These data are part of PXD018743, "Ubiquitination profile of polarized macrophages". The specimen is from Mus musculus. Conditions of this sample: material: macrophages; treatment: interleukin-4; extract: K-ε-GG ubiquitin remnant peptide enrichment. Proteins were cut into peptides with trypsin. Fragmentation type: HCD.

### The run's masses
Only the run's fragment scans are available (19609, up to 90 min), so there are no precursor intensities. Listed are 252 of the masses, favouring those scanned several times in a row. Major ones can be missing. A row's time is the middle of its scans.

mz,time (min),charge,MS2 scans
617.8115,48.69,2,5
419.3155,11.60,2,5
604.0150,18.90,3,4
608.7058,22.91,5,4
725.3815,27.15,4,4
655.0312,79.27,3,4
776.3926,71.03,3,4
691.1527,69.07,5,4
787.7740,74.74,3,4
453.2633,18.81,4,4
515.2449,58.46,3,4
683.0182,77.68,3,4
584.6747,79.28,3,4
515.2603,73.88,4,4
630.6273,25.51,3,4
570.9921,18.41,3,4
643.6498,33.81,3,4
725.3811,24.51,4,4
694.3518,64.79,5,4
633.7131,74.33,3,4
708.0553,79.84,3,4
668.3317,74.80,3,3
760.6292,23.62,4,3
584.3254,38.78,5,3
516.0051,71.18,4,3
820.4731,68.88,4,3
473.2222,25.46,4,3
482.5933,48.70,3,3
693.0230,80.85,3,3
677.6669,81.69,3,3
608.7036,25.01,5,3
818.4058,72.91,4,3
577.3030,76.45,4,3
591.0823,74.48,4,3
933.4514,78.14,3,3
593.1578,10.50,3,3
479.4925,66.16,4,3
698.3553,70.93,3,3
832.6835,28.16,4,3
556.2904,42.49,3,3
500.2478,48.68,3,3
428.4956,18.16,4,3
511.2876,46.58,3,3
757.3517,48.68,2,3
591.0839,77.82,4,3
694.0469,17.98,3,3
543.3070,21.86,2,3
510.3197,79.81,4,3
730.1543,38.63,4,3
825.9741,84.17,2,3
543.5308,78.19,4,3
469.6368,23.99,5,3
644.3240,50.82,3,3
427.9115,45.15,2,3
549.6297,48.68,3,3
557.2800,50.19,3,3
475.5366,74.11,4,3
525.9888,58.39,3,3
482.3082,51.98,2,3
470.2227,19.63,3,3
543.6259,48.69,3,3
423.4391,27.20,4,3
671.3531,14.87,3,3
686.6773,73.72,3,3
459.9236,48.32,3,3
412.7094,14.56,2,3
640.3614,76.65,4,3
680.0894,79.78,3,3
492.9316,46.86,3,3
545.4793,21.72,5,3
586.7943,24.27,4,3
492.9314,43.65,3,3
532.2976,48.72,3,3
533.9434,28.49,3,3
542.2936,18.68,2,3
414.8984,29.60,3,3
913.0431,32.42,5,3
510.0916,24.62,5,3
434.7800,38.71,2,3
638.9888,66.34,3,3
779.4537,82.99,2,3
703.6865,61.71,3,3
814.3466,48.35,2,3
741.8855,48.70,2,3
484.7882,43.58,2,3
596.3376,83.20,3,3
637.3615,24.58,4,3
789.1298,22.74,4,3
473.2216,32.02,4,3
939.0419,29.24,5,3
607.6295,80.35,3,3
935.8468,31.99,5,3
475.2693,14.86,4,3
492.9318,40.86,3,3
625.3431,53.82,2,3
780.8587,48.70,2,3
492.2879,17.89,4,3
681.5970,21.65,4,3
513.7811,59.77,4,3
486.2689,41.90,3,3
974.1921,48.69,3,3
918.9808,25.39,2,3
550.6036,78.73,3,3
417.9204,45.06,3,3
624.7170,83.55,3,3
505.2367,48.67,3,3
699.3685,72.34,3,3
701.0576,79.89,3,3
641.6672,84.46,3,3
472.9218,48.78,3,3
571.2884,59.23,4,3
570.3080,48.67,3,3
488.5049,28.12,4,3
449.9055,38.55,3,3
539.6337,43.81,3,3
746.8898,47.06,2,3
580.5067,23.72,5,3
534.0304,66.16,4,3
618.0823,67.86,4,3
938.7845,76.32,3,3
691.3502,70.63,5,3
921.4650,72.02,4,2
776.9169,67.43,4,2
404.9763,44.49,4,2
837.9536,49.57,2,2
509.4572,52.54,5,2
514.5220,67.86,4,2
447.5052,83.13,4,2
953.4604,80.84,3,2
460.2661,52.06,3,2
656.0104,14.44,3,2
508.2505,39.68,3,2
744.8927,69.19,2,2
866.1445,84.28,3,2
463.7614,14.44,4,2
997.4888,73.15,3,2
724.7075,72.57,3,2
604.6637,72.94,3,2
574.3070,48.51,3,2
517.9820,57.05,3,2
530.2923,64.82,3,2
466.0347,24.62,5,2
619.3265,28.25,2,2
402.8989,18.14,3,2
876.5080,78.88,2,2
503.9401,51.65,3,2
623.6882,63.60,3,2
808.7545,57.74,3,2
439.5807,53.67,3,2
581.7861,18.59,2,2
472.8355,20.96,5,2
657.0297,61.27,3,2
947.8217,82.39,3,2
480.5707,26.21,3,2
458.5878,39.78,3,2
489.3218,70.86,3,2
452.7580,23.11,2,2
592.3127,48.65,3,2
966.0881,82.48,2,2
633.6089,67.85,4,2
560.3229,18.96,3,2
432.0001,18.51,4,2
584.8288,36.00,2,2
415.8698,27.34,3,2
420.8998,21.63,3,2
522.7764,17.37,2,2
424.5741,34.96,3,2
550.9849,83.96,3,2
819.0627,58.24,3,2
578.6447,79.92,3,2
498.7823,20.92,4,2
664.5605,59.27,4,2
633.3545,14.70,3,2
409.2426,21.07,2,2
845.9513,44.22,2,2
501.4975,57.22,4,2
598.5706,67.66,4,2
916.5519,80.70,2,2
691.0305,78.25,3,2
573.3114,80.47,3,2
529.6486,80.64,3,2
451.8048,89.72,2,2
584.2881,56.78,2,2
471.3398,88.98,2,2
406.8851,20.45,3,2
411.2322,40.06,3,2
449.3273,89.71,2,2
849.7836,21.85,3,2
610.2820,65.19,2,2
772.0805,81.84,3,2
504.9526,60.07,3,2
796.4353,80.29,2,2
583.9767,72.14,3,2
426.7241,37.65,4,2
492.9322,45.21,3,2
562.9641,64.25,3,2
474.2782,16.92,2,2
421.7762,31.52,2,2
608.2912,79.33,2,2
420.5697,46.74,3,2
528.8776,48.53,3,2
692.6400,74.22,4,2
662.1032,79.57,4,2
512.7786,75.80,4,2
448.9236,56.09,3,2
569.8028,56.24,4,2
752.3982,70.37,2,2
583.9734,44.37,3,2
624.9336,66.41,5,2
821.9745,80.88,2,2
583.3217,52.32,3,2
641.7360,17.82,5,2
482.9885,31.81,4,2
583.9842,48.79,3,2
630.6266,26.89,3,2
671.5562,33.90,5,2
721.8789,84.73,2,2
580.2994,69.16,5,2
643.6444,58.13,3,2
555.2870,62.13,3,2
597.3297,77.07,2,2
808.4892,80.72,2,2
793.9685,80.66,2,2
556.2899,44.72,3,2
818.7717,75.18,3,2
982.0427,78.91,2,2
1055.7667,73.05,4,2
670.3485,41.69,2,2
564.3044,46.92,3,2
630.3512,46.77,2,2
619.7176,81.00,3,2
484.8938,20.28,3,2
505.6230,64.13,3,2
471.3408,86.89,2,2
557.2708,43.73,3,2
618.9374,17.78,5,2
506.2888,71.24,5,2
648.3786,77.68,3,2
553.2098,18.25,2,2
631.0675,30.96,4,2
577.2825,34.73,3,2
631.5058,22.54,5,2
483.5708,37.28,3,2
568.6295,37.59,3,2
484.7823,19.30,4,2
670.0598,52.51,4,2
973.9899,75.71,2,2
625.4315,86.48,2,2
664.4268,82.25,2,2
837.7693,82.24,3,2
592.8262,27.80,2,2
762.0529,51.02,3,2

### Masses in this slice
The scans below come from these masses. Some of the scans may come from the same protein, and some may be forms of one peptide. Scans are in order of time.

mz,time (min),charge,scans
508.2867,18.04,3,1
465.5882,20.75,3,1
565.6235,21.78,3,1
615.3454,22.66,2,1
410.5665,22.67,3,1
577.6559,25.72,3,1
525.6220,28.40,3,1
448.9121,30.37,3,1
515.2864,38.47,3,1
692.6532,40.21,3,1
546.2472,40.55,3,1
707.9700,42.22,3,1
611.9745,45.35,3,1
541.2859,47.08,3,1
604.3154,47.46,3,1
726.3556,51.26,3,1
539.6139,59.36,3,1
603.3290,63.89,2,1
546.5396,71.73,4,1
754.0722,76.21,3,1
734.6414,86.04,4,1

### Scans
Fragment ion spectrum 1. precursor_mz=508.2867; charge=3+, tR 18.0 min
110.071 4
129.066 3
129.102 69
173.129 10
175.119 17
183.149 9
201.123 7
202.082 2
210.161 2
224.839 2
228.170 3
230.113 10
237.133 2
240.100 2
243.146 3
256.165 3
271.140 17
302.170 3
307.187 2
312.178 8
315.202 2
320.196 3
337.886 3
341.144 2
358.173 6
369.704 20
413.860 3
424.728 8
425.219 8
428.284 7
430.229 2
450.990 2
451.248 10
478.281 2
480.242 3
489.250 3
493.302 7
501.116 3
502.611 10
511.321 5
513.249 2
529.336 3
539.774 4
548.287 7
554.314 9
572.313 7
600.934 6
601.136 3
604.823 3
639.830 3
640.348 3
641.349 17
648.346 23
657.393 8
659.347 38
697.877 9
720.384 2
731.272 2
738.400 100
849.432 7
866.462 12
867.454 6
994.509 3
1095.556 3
What each peak is:
y1: 175.12
y2: 312.18
y3: 554.31
y4: 641.35
y5: 738.40
y5^2: 369.70
y6: 866.46
y7: 994.51
y8: 1095.56
y8^2: 548.29
y9^2: 604.82
y10^2: 648.35
y11^2: 697.88
b2: 228.17
b3: 315.20
b4: 428.28
b5: 529.34
b6: 657.39
y5-H2O: 720.38
y6-NH3: 849.43
y6-H2O^2: 424.73
y6-NH3^2: 425.22
y7-NH3^2: 489.25
y8-NH3^2: 539.77
y10-NH3^2: 639.83
b2-H2O: 210.16
b5-H2O: 511.32
b5-H2O^2: 256.17
b6-H2O^2: 320.20
prec-NH3^3: 502.61
int SI-CO: 173.13
int SI: 201.12
int TQ: 230.11
int SIT: 302.17
int TQQ: 358.17
int SITQ: 430.23
Imm-H: 110.07
Interpretation: KVSITQQPSK[GG]HR
Match confidence: confident

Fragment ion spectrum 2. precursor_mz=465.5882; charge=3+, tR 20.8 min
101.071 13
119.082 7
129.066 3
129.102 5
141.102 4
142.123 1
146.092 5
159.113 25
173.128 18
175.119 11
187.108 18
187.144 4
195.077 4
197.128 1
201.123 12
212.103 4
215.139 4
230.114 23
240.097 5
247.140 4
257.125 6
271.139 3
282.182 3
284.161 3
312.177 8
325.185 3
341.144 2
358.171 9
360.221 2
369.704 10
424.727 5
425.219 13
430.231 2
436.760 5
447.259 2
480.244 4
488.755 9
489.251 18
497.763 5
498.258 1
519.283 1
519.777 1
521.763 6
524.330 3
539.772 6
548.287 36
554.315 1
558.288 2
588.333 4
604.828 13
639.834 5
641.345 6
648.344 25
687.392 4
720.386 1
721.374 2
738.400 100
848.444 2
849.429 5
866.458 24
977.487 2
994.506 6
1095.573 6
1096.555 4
Relative to scan 1, this peptide measures about 128.10 Da lighter. Shared peaks include scan 1's y4, y5, y5^2, y6, y8, y8^2, y9^2 and y10^2. Moved by the same mass: that scan's b3 to 187.11 (b2 here).
What each peak is:
y1: 175.12
y2: 312.18
y3: 554.32
y4: 641.35
y5: 738.40
y5^2: 369.70
y6: 866.46
y7^2: 497.76
y8: 1095.57
y8^2: 548.29
y9^2: 604.83
y10^2: 648.34
b2: 187.11
y5-H2O: 720.39
y5-NH3: 721.37
y6-H2O: 848.44
y6-NH3: 849.43
y6-H2O^2: 424.73
y6-NH3^2: 425.22
y7-NH3: 977.49
y7-H2O^2: 488.76
y7-NH3^2: 489.25
y8-NH3^2: 539.77
y10-NH3^2: 639.83
b3-H2O: 282.18
a2: 159.11
int SI-CO: 173.13
int IT-CO: 187.14
int IT-H2O: 197.13
int SI: 201.12
int TQ-H2O: 212.10
int IT: 215.14
int TQ: 230.11
int QQ: 257.13
int TQQ: 358.17
int SITQ: 430.23
Imm-Q: 101.07
Interpretation: VSITQQPSK[GG]HR
Match confidence: confident

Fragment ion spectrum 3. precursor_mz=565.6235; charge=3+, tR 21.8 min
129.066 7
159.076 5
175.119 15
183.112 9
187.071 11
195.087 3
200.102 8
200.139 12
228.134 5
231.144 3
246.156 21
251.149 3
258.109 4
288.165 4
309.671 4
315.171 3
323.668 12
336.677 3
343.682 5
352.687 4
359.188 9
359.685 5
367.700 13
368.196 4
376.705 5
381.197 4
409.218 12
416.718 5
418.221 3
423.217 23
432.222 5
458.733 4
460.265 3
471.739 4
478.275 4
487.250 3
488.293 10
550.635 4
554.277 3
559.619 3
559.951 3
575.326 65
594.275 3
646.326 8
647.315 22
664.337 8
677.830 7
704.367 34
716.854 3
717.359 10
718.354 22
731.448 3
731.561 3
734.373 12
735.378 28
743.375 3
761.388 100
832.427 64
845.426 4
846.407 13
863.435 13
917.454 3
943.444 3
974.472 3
What each peak is:
y1: 175.12
y2: 246.16
y3: 488.29
y4: 575.33
y4^2: 288.17
y5: 704.37
y5^2: 352.69
y6: 761.39
y6^2: 381.20
y7: 832.43
y7^2: 416.72
y12^2: 677.83
y13^2: 734.37
b2: 228.13
b4: 478.28
b6: 664.34
b7: 735.38
b7^2: 368.20
b8: 863.44
b8^2: 432.22
y5-H2O^2: 343.68
y6-H2O: 743.38
y8-H2O^2: 471.74
b4-H2O: 460.27
b6-H2O: 646.33
b6-NH3: 647.32
b6-H2O^2: 323.67
b7-H2O: 717.36
b7-NH3: 718.35
b7-H2O^2: 359.19
b8-H2O: 845.43
b8-NH3: 846.41
b8-H2O^2: 423.22
b9-NH3: 917.45
b9-H2O^2: 458.73
b10-NH3: 974.47
b10-H2O^2: 487.25
a2: 200.14
prec-H2O^3: 559.62
prec-NH3^3: 559.95
int AG: 129.07
int GE-CO: 159.08
int GE: 187.07
int HG: 195.09
int AQ: 200.10
int LH: 251.15
int GEA: 258.11
Interpretation: QVLHGEAQAGESK[GG]AR
Match confidence: confident

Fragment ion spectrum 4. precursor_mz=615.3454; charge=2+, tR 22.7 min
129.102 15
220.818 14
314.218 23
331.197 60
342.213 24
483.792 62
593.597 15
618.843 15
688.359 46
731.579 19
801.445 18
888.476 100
What each peak is:
y3: 331.20
y6: 688.36
y7: 801.45
y8: 888.48
b2: 342.21
y1-H2O: 129.10
a2: 314.22
Interpretation: K[GG]VSITQQPSK
Match confidence: probable

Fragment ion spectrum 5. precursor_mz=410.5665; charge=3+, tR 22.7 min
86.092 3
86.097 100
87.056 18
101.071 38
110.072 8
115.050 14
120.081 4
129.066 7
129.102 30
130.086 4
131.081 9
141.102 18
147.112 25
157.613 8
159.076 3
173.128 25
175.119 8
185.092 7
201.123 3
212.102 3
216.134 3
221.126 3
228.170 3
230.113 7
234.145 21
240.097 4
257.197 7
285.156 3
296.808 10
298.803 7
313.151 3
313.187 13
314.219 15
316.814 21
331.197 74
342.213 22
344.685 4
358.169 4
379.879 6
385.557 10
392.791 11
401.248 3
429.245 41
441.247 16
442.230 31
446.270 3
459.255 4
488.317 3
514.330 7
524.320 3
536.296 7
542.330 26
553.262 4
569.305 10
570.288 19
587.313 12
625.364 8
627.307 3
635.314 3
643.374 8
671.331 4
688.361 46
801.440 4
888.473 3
Same neutral mass as scan 4, in a different charge state and at about the same time. Shared peaks include that scan's b2, y3, y6, y7 and y8.
What each peak is:
y1: 147.11
y2: 234.15
y3: 331.20
y4: 459.26
y5: 587.31
y6: 688.36
y6^2: 344.69
y7: 801.44
y8: 888.47
b2: 342.21
b3: 429.25
b4: 542.33
b5: 643.37
y1-H2O: 129.10
y1-NH3: 130.09
y2-H2O: 216.13
y3-H2O: 313.19
y4-H2O: 441.25
y4-NH3: 442.23
y4-H2O^2: 221.13
y5-H2O: 569.31
y5-NH3: 570.29
y5-H2O^2: 285.16
y6-NH3: 671.33
b4-H2O: 524.32
b5-H2O: 625.36
a2: 314.22
a3: 401.25
a4: 514.33
int SI-CO: 173.13
int PS: 185.09
int SI: 201.12
int TQ-H2O: 212.10
int TQ: 230.11
int QPS: 313.15
int TQQ: 358.17
Imm-L/I: 86.10
Imm-Q: 101.07
Interpretation: K[GG]VSITQQPSK
Match confidence: confident

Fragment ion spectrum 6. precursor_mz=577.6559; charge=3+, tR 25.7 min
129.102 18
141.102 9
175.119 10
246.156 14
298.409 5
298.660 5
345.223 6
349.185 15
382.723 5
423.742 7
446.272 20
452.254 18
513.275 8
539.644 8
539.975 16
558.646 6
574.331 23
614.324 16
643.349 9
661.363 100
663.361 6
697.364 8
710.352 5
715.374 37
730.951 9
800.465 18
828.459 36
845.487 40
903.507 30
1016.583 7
What each peak is:
y1: 175.12
y2: 246.16
y3: 345.22
y4: 446.27
y5: 574.33
y6: 661.36
y7: 903.51
y7^2: 452.25
y8: 1016.58
b4: 513.28
b5: 614.32
b6: 715.37
b7: 828.46
b10^2: 643.35
b5-H2O^2: 298.66
b6-H2O: 697.36
b6-H2O^2: 349.19
a7: 800.47
Interpretation: RVEQTTLK[GG]SQTVAR
Match confidence: confident

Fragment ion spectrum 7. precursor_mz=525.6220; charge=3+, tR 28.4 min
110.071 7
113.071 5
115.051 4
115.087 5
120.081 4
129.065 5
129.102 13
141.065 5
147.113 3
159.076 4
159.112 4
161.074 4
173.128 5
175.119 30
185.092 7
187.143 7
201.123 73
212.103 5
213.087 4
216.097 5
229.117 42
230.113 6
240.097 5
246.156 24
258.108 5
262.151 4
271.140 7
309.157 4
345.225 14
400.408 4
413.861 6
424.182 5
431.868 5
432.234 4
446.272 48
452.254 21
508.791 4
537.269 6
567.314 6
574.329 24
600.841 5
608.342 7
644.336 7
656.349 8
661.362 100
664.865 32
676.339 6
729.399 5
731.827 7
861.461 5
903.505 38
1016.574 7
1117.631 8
Against scan 6, this peptide measures about 156.10 Da lighter. Recurring here: scan 6's y2, y3, y4, y5, y6, y7, y7^2 and y8.
What each peak is:
y1: 175.12
y2: 246.16
y3: 345.23
y4: 446.27
y5: 574.33
y6: 661.36
y7: 903.51
y7^2: 452.25
y8: 1016.57
y8^2: 508.79
y9: 1117.63
b2: 229.12
y6-NH3: 644.34
y10-H2O^2: 600.84
y11-H2O^2: 664.87
b11-H2O^2: 656.35
a2: 201.12
int QT-H2O: 212.10
int SQ: 216.10
int QT: 230.11
int EQ-H2O: 240.10
int EQ: 258.11
Interpretation: VEQTTLK[GG]SQTVAR
Match confidence: confident

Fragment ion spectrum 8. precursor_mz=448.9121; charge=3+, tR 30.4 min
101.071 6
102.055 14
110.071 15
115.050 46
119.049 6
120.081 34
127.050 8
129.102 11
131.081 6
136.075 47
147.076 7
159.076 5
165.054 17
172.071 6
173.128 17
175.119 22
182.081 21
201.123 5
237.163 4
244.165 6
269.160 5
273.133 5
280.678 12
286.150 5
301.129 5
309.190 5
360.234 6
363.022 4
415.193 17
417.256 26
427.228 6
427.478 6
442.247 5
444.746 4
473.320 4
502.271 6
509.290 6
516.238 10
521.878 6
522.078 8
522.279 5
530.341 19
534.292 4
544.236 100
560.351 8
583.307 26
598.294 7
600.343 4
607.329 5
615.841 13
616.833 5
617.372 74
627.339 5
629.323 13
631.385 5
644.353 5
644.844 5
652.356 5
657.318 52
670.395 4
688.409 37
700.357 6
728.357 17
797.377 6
What each peak is:
y1: 175.12
y2: 417.26
y3: 530.34
y4: 617.37
y4^2: 309.19
y5: 688.41
b2: 286.15
b3: 415.19
b4: 544.24
b5: 657.32
b6: 728.36
y4-NH3: 600.34
y5-H2O: 670.40
b7-H2O: 797.38
a4: 516.24
a5: 629.32
a6: 700.36
int AS-CO: 131.08
int AS: 159.08
int SL-CO: 173.13
int SL: 201.12
Imm-E: 102.06
Interpretation: REEELASLK[GG]R
Match confidence: confident

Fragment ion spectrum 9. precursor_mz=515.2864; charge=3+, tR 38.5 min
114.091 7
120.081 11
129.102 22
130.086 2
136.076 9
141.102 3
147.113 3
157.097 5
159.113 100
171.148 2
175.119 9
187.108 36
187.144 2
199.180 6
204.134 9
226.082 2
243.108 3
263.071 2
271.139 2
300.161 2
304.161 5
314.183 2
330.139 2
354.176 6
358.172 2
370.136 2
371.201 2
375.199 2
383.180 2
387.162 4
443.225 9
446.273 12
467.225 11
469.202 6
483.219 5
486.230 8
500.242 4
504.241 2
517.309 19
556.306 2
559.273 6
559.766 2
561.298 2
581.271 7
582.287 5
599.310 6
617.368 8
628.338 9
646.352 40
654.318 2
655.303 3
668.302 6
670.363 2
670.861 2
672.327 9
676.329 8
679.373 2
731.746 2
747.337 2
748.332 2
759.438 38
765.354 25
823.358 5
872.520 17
What each peak is:
y1: 147.11
y2: 204.13
y3: 446.27
y4: 517.31
y5: 646.35
y6: 759.44
y7: 872.52
y12^2: 679.37
b2: 187.11
b7: 672.33
b12^2: 670.86
y1-H2O: 129.10
y1-NH3: 130.09
y5-H2O: 628.34
y12-H2O^2: 670.36
b7-H2O: 654.32
b7-NH3: 655.30
a2: 159.11
int VG: 157.10
int NQ: 243.11
int AK[GG]: 314.18
int SNQ: 330.14
int VGSN: 358.17
int AK[GG]G: 371.20
int GSNQ: 387.16
int EAK[GG]: 443.23
int EAK[GG]G: 500.24
int IEAK[GG]: 556.31
Interpretation: SVVGSNQLIEAK[GG]GK
Match confidence: confident

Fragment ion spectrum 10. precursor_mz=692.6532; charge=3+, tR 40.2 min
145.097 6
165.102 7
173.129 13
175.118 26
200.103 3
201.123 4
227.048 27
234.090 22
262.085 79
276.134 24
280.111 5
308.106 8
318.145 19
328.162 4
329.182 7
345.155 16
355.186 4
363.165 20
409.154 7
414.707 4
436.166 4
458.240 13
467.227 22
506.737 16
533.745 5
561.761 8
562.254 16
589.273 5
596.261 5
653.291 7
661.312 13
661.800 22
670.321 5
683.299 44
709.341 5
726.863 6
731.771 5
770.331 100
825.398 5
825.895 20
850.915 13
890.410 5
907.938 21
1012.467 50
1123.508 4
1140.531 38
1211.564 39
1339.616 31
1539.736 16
What each peak is:
y1: 175.12
y3: 467.23
y4: 596.26
y5: 683.30
y6: 770.33
y7: 1012.47
y7^2: 506.74
y8: 1140.53
y9: 1211.56
y10: 1339.62
y10^2: 670.32
y11^2: 726.86
y12: 1539.74
y14^2: 907.94
b2: 262.09
b3: 409.15
y8-NH3: 1123.51
y8-H2O^2: 561.76
y8-NH3^2: 562.25
y10-H2O^2: 661.31
y10-NH3^2: 661.80
y13-H2O^2: 825.40
y13-NH3^2: 825.90
a2: 234.09
int SI-CO: 173.13
int QA: 200.10
int SI: 201.12
int FQ: 276.13
int C[Carbamidomethyl]F-CO: 280.11
int C[Carbamidomethyl]F: 308.11
int QAQ: 328.16
int QSI: 329.18
int FQS-H2O: 345.16
int FQS: 363.17
int C[Carbamidomethyl]FQ: 436.17
Interpretation: TC[Carbamidomethyl]FQSIQAQK[GG]SSEYER
Match confidence: confident

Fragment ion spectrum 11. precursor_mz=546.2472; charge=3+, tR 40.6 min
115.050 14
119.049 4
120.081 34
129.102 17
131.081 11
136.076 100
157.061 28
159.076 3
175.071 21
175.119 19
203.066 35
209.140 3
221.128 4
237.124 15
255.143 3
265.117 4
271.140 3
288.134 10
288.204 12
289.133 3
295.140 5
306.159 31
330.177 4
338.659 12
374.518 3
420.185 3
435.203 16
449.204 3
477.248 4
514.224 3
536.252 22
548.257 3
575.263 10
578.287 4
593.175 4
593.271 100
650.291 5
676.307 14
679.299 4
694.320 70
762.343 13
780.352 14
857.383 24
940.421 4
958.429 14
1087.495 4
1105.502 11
What each peak is:
y1: 175.12
y2: 306.16
y3: 435.20
y4: 536.25
y5: 593.27
y6: 694.32
y7: 857.38
y8: 958.43
y9: 1105.50
b2: 203.07
b5: 679.30
b6: 780.35
y2-NH3: 289.13
y5-H2O: 575.26
y5-H2O^2: 288.13
y6-H2O: 676.31
y6-H2O^2: 338.66
y7-H2O^2: 420.19
y8-H2O: 940.42
y9-H2O: 1087.50
b4-H2O: 514.22
b6-H2O: 762.34
a2: 175.07
int TG-CO: 131.08
int TG: 159.08
int TY-CO: 237.12
int TY: 265.12
int SK[GG]: 330.18
int SK[GG]F: 477.25
Imm-F: 120.08
Imm-Y: 136.08
Interpretation: SDSK[GG]FTYTGTEMR
Match confidence: confident

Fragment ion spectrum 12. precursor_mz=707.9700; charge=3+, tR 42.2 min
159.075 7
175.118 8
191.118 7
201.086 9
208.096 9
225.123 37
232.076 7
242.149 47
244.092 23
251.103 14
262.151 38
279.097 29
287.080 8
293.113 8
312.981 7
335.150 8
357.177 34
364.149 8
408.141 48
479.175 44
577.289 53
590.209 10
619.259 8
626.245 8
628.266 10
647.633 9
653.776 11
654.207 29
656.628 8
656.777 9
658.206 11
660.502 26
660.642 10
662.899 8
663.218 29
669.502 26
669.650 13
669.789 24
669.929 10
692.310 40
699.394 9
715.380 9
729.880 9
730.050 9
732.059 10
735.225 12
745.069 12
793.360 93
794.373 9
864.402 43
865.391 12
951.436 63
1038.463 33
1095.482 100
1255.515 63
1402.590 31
What each peak is:
y1: 175.12
y2: 335.15
y3: 577.29
y4: 692.31
y5: 793.36
y6: 864.40
y7: 951.44
y8: 1038.46
y9: 1095.48
y10: 1255.52
y10^2: 628.27
y11: 1402.59
b2: 242.15
b3: 357.18
y10-H2O^2: 619.26
b2-NH3: 225.12
int SA: 159.08
int EA: 201.09
int QD: 244.09
int DY-CO: 251.10
int DY: 279.10
int YE: 293.11
int YEA: 364.15
int DYE: 408.14
int DYEA: 479.18
Interpretation: LQDYEAFC[Carbamidomethyl]GSSATDK[GG]C[Carbamidomethyl]R
Match confidence: confident

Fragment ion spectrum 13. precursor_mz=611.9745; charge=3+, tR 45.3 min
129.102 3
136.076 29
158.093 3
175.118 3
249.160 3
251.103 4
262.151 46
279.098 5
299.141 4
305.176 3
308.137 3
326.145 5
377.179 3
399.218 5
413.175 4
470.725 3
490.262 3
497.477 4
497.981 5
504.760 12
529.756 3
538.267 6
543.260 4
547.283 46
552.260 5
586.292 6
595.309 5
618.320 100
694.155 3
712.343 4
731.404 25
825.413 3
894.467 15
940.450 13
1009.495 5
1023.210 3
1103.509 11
What each peak is:
y1: 175.12
y2: 262.15
y3: 377.18
y4: 490.26
y5: 547.28
y6: 618.32
y7: 731.40
y8: 894.47
y9: 1009.50
b3: 326.15
b4: 413.18
b6: 712.34
b7: 825.41
b8: 940.45
b8^2: 470.73
b9: 1103.51
b9^2: 552.26
y1-NH3: 158.09
b3-H2O: 308.14
b9-H2O^2: 543.26
int DY-CO: 251.10
int DY: 279.10
Imm-Y: 136.08
Interpretation: STHSGK[GG]IDYIAGLDSR
Match confidence: confident

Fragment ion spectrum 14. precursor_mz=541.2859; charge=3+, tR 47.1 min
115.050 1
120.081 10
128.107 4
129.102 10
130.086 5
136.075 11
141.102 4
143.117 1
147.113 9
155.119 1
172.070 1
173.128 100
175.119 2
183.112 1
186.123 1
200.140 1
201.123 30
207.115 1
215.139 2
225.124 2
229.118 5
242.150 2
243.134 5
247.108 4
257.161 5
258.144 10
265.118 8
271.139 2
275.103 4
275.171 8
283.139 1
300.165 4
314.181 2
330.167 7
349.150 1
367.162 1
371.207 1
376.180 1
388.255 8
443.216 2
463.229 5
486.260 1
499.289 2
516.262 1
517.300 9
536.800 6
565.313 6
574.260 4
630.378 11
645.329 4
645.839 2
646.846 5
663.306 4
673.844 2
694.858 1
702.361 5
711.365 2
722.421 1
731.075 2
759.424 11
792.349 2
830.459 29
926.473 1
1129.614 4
What each peak is:
y1: 147.11
y2: 275.17
y3: 388.26
y4: 517.30
y5: 630.38
y6: 759.42
y7: 830.46
y8^2: 536.80
y9: 1129.61
y9^2: 565.31
y10^2: 646.85
y11^2: 711.37
b2: 201.12
b3: 330.17
y1-H2O: 129.10
y1-NH3: 130.09
y2-H2O: 257.16
y2-NH3: 258.14
y4-H2O: 499.29
y6-H2O^2: 371.21
y11-H2O^2: 702.36
b2-H2O: 183.11
a2: 173.13
int LE-CO: 215.14
int LE-H2O: 225.12
int IQ: 242.15
int LE: 243.13
int GK[GG]: 300.17
int K[GG]A: 314.18
int AELE: 443.22
int YGK[GG]: 463.23
Imm-Y: 136.08
Interpretation: SLEYGK[GG]AELEIQK
Match confidence: confident

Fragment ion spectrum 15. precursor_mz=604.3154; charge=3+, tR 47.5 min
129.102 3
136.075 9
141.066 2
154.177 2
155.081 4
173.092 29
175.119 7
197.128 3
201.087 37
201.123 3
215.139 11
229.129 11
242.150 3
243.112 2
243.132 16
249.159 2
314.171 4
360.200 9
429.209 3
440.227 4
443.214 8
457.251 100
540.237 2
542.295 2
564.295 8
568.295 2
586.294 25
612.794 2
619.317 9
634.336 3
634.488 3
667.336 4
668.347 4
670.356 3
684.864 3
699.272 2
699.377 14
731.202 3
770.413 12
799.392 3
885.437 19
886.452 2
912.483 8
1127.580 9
What each peak is:
y1: 175.12
y3: 360.20
y4: 457.25
y4^2: 229.13
y5: 586.29
y6: 699.38
y7: 770.41
y8: 885.44
y9: 1127.58
y9^2: 564.30
y11^2: 684.86
b2: 201.09
b3: 314.17
b4: 443.21
y4-NH3: 440.23
y10-H2O^2: 619.32
a2: 173.09
int PG: 155.08
int EL-CO: 215.14
int IQ: 242.15
int EL: 243.13
int K[GG]DA: 429.21
int K[GG]DAL: 542.30
Interpretation: AELEIQK[GG]DALEPGQR
Match confidence: confident

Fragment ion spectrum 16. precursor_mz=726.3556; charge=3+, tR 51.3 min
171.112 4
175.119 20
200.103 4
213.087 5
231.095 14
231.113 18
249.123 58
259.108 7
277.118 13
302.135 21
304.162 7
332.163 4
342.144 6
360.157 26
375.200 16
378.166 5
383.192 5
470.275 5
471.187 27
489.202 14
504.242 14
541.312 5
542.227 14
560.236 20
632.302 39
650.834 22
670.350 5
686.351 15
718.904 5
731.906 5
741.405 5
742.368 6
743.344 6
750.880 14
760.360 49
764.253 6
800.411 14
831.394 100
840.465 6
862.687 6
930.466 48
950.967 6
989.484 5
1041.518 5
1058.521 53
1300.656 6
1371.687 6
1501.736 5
What each peak is:
y1: 175.12
y2: 304.16
y3: 375.20
y4: 504.24
y5: 632.30
y6: 760.36
y7: 831.39
y8: 930.47
y9: 1058.52
y10: 1300.66
y10^2: 650.83
y11: 1371.69
y11^2: 686.35
y12^2: 750.88
y13^2: 800.41
y16^2: 950.97
b2: 277.12
b3: 378.17
y6-NH3: 743.34
y12-NH3^2: 742.37
b2-H2O: 259.11
b3-H2O: 360.16
b4-H2O: 489.20
b5-H2O: 560.24
a2: 249.12
int AV: 171.11
int AQ: 200.10
int TEA: 302.14
int K[GG]QV: 470.28
int AK[GG]QV: 541.31
Interpretation: EFTEAVEAK[GG]QVAQQEAER
Match confidence: confident

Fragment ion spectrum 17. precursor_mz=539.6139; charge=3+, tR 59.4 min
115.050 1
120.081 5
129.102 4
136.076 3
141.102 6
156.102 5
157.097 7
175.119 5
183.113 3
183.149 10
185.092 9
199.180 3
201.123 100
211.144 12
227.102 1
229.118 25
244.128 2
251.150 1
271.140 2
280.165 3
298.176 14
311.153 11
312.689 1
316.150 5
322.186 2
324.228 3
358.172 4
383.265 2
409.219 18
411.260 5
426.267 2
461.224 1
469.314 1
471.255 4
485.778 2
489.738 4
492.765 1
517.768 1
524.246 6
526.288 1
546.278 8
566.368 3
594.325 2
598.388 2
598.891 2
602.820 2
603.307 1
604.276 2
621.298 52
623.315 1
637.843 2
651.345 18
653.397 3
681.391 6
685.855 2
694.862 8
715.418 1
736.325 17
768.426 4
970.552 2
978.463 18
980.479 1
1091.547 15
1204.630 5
What each peak is:
y1: 175.12
y2: 322.19
y3: 409.22
y4: 524.25
y5: 621.30
y5^2: 311.15
y6: 736.33
y7: 978.46
y7^2: 489.74
y8: 1091.55
y8^2: 546.28
y9: 1204.63
y9^2: 602.82
y10^2: 651.35
y11^2: 694.86
b2: 229.12
b3: 316.15
b5: 526.29
y5-NH3: 604.28
y11-H2O^2: 685.86
a2: 201.12
int SP-CO: 157.10
int PL-CO: 183.15
int SP: 185.09
int PL: 211.14
int ISP-H2O: 280.17
int ISP: 298.18
int PLL: 324.23
int K[GG]D: 358.17
int ISPL: 411.26
int LLK[GG]: 469.31
int LK[GG]D: 471.26
int PLLK[GG]: 566.37
int PLLK[GG]D: 681.39
Imm-F: 120.08
Interpretation: DISPLLK[GG]DPDSFR
Match confidence: confident

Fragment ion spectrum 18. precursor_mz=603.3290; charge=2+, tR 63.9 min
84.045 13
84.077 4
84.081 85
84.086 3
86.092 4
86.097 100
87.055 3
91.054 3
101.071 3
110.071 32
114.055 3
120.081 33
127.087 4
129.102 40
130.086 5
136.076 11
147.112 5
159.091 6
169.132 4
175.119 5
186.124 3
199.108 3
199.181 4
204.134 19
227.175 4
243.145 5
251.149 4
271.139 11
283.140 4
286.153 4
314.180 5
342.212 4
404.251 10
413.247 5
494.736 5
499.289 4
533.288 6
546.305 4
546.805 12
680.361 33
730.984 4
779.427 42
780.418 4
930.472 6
What each peak is:
y1: 147.11
y2: 204.13
y4: 404.25
y5: 533.29
y6: 680.36
y7: 779.43
y9^2: 546.81
b1: 114.06
y1-H2O: 129.10
y1-NH3: 130.09
y2-H2O: 186.12
int AK[GG]: 314.18
int K[GG]V: 342.21
int AK[GG]V: 413.25
Imm-E-H2O: 84.05
Imm-K-NH3: 84.08
Imm-L/I: 86.10
Imm-F: 120.08
Interpretation: [Acetyl]-AAK[GG]VFESIGK
Match confidence: confident

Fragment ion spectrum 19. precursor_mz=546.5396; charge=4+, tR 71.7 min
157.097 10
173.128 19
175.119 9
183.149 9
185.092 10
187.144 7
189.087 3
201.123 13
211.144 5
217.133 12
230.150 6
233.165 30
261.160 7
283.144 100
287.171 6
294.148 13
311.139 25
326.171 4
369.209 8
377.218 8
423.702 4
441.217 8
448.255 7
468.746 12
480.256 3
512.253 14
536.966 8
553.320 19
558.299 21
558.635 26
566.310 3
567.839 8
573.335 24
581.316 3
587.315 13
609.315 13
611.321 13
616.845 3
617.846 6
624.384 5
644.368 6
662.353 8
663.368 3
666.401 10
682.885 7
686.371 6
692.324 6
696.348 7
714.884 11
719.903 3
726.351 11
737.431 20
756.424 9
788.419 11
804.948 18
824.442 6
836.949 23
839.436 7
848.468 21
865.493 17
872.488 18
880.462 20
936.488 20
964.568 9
What each peak is:
y2: 294.15
y3: 441.22
y4: 512.25
y5: 611.32
y6: 726.35
y7: 839.44
y8: 936.49
y8^2: 468.75
y11^2: 617.85
y12^2: 686.37
y13^2: 714.88
y14^2: 788.42
y15^2: 836.95
y15^3: 558.30
y16^2: 880.46
y16^3: 587.32
b2: 311.14
y2-CH4SO: 230.15
y3-CH4SO: 377.22
y4-CH4SO: 448.26
y6-CH4SO: 662.35
y8-CH4SO: 872.49
y13-CH4SO^2: 682.89
y14-CH4SO^2: 756.42
y15-CH4SO^2: 804.95
y16-CH4SO^2: 848.47
a2: 283.14
int SP-CO: 157.10
int IS-CO: 173.13
int PL-CO: 183.15
int SP: 185.09
int IS: 201.12
int PL: 211.14
int FI-CO: 233.17
int FI: 261.16
int PLD: 326.17
int PFGHGL: 609.32
y15^3 13C: 558.64
Interpretation: YFISPFGHGLKPLDVAFM[Oxidation]K
Match confidence: confident

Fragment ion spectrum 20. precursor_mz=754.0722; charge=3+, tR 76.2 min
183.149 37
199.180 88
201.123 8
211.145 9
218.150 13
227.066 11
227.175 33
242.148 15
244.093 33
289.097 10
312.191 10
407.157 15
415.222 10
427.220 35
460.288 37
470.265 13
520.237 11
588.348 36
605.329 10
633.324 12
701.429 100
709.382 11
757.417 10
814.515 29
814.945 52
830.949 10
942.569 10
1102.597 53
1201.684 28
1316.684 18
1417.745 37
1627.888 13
What each peak is:
y2: 218.15
y3: 460.29
y4: 588.35
y5: 701.43
y6: 814.52
y7: 942.57
y8: 1102.60
y9: 1201.68
y10: 1316.68
y11: 1417.75
y11^2: 709.38
y13: 1627.89
b2: 227.18
b4: 470.27
b5: 633.32
y2-NH3: 201.12
y12-NH3^2: 757.42
a2: 199.18
a5: 605.33
int PI-CO: 183.15
int PI: 211.15
int LQ: 242.15
int QD: 244.09
int C[Carbamidomethyl]Q: 289.10
int PIT: 312.19
int QDY: 407.16
int PITD: 427.22
int LQDY: 520.24
Interpretation: LLQDYPITDVC[Carbamidomethyl]QILQK[GG]AK
Match confidence: confident

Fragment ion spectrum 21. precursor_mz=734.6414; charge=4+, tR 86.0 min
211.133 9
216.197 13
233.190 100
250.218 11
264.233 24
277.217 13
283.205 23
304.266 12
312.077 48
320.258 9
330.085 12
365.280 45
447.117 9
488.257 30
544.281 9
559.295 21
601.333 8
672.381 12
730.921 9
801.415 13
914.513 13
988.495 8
What each peak is: no ion series assigned
Interpretation: no reliable match

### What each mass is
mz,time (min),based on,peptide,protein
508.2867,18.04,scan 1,KVSITQQPSK[GG]HR,Plk2
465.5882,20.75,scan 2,VSITQQPSK[GG]HR,Plk2
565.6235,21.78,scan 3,QVLHGEAQAGESK[GG]AR,Mocs3
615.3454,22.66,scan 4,K[GG]VSITQQPSK,Plk2
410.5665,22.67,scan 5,K[GG]VSITQQPSK,Plk2
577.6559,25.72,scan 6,RVEQTTLK[GG]SQTVAR,Tbc1d13
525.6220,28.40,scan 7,VEQTTLK[GG]SQTVAR,Tbc1d13
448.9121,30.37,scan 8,REEELASLK[GG]R,Mocs3
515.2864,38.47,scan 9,SVVGSNQLIEAK[GG]GK,Septin2
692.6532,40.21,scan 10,TC[Carbamidomethyl]FQSIQAQK[GG]SSEYER,Brcc3
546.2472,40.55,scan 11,SDSK[GG]FTYTGTEMR,Brcc3
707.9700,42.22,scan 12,LQDYEAFC[Carbamidomethyl]GSSATDK[GG]C[Carbamidomethyl]R,Mocs3
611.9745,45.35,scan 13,STHSGK[GG]IDYIAGLDSR,Aprt
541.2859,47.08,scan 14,SLEYGK[GG]AELEIQK,Aprt
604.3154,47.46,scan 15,AELEIQK[GG]DALEPGQR,Aprt
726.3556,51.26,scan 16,EFTEAVEAK[GG]QVAQQEAER,Phb1
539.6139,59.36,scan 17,DISPLLK[GG]DPDSFR,Aprt
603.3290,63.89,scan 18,[Acetyl]-AAK[GG]VFESIGK,Phb1
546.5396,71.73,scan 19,YFISPFGHGLKPLDVAFM[Oxidation]K,Septin2
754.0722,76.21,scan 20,LLQDYPITDVC[Carbamidomethyl]QILQK[GG]AK,Tbc1d13
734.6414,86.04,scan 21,unknown,-

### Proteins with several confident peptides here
- Scans 1, 2, 4 and 5: 3 peptides of Serine/threonine-protein kinase PLK2 (Plk2, P53351). These scans cover residues 401-412 of its 682 residues.
- Scans 3, 8 and 12: 3 peptides of Adenylyltransferase and sulfurtransferase MOCS3 (Mocs3, A2BDX3). These scans cover residues 17-26, 125-139 and 309-325 of its 460 residues.
- Scans 6, 7 and 20: 3 peptides of TBC1 domain family member 13 (Tbc1d13, Q8R3D1). These scans cover residues 161-174 and 377-394 of its 400 residues.
- Scans 9 and 19: 2 peptides of Septin-2 (Septin2, P42208). These scans cover residues 151-169 and 238-251 of its 361 residues.
- Scans 10 and 11: 2 peptides of Lys-63-specific deubiquitinase BRCC36 (Brcc3, P46737). These scans cover residues 48-60 and 171-186 of its 291 residues.
- Scans 13, 14, 15 and 17: 4 peptides of Adenine phosphoribosyltransferase (Aprt, P08030). These scans cover residues 28-40, 52-67 and 102-122 of its 180 residues.
- Scans 16 and 18: 2 peptides of Prohibitin 1 (Phb1, P67778). These scans cover residues 2-11 and 178-195 of its 272 residues.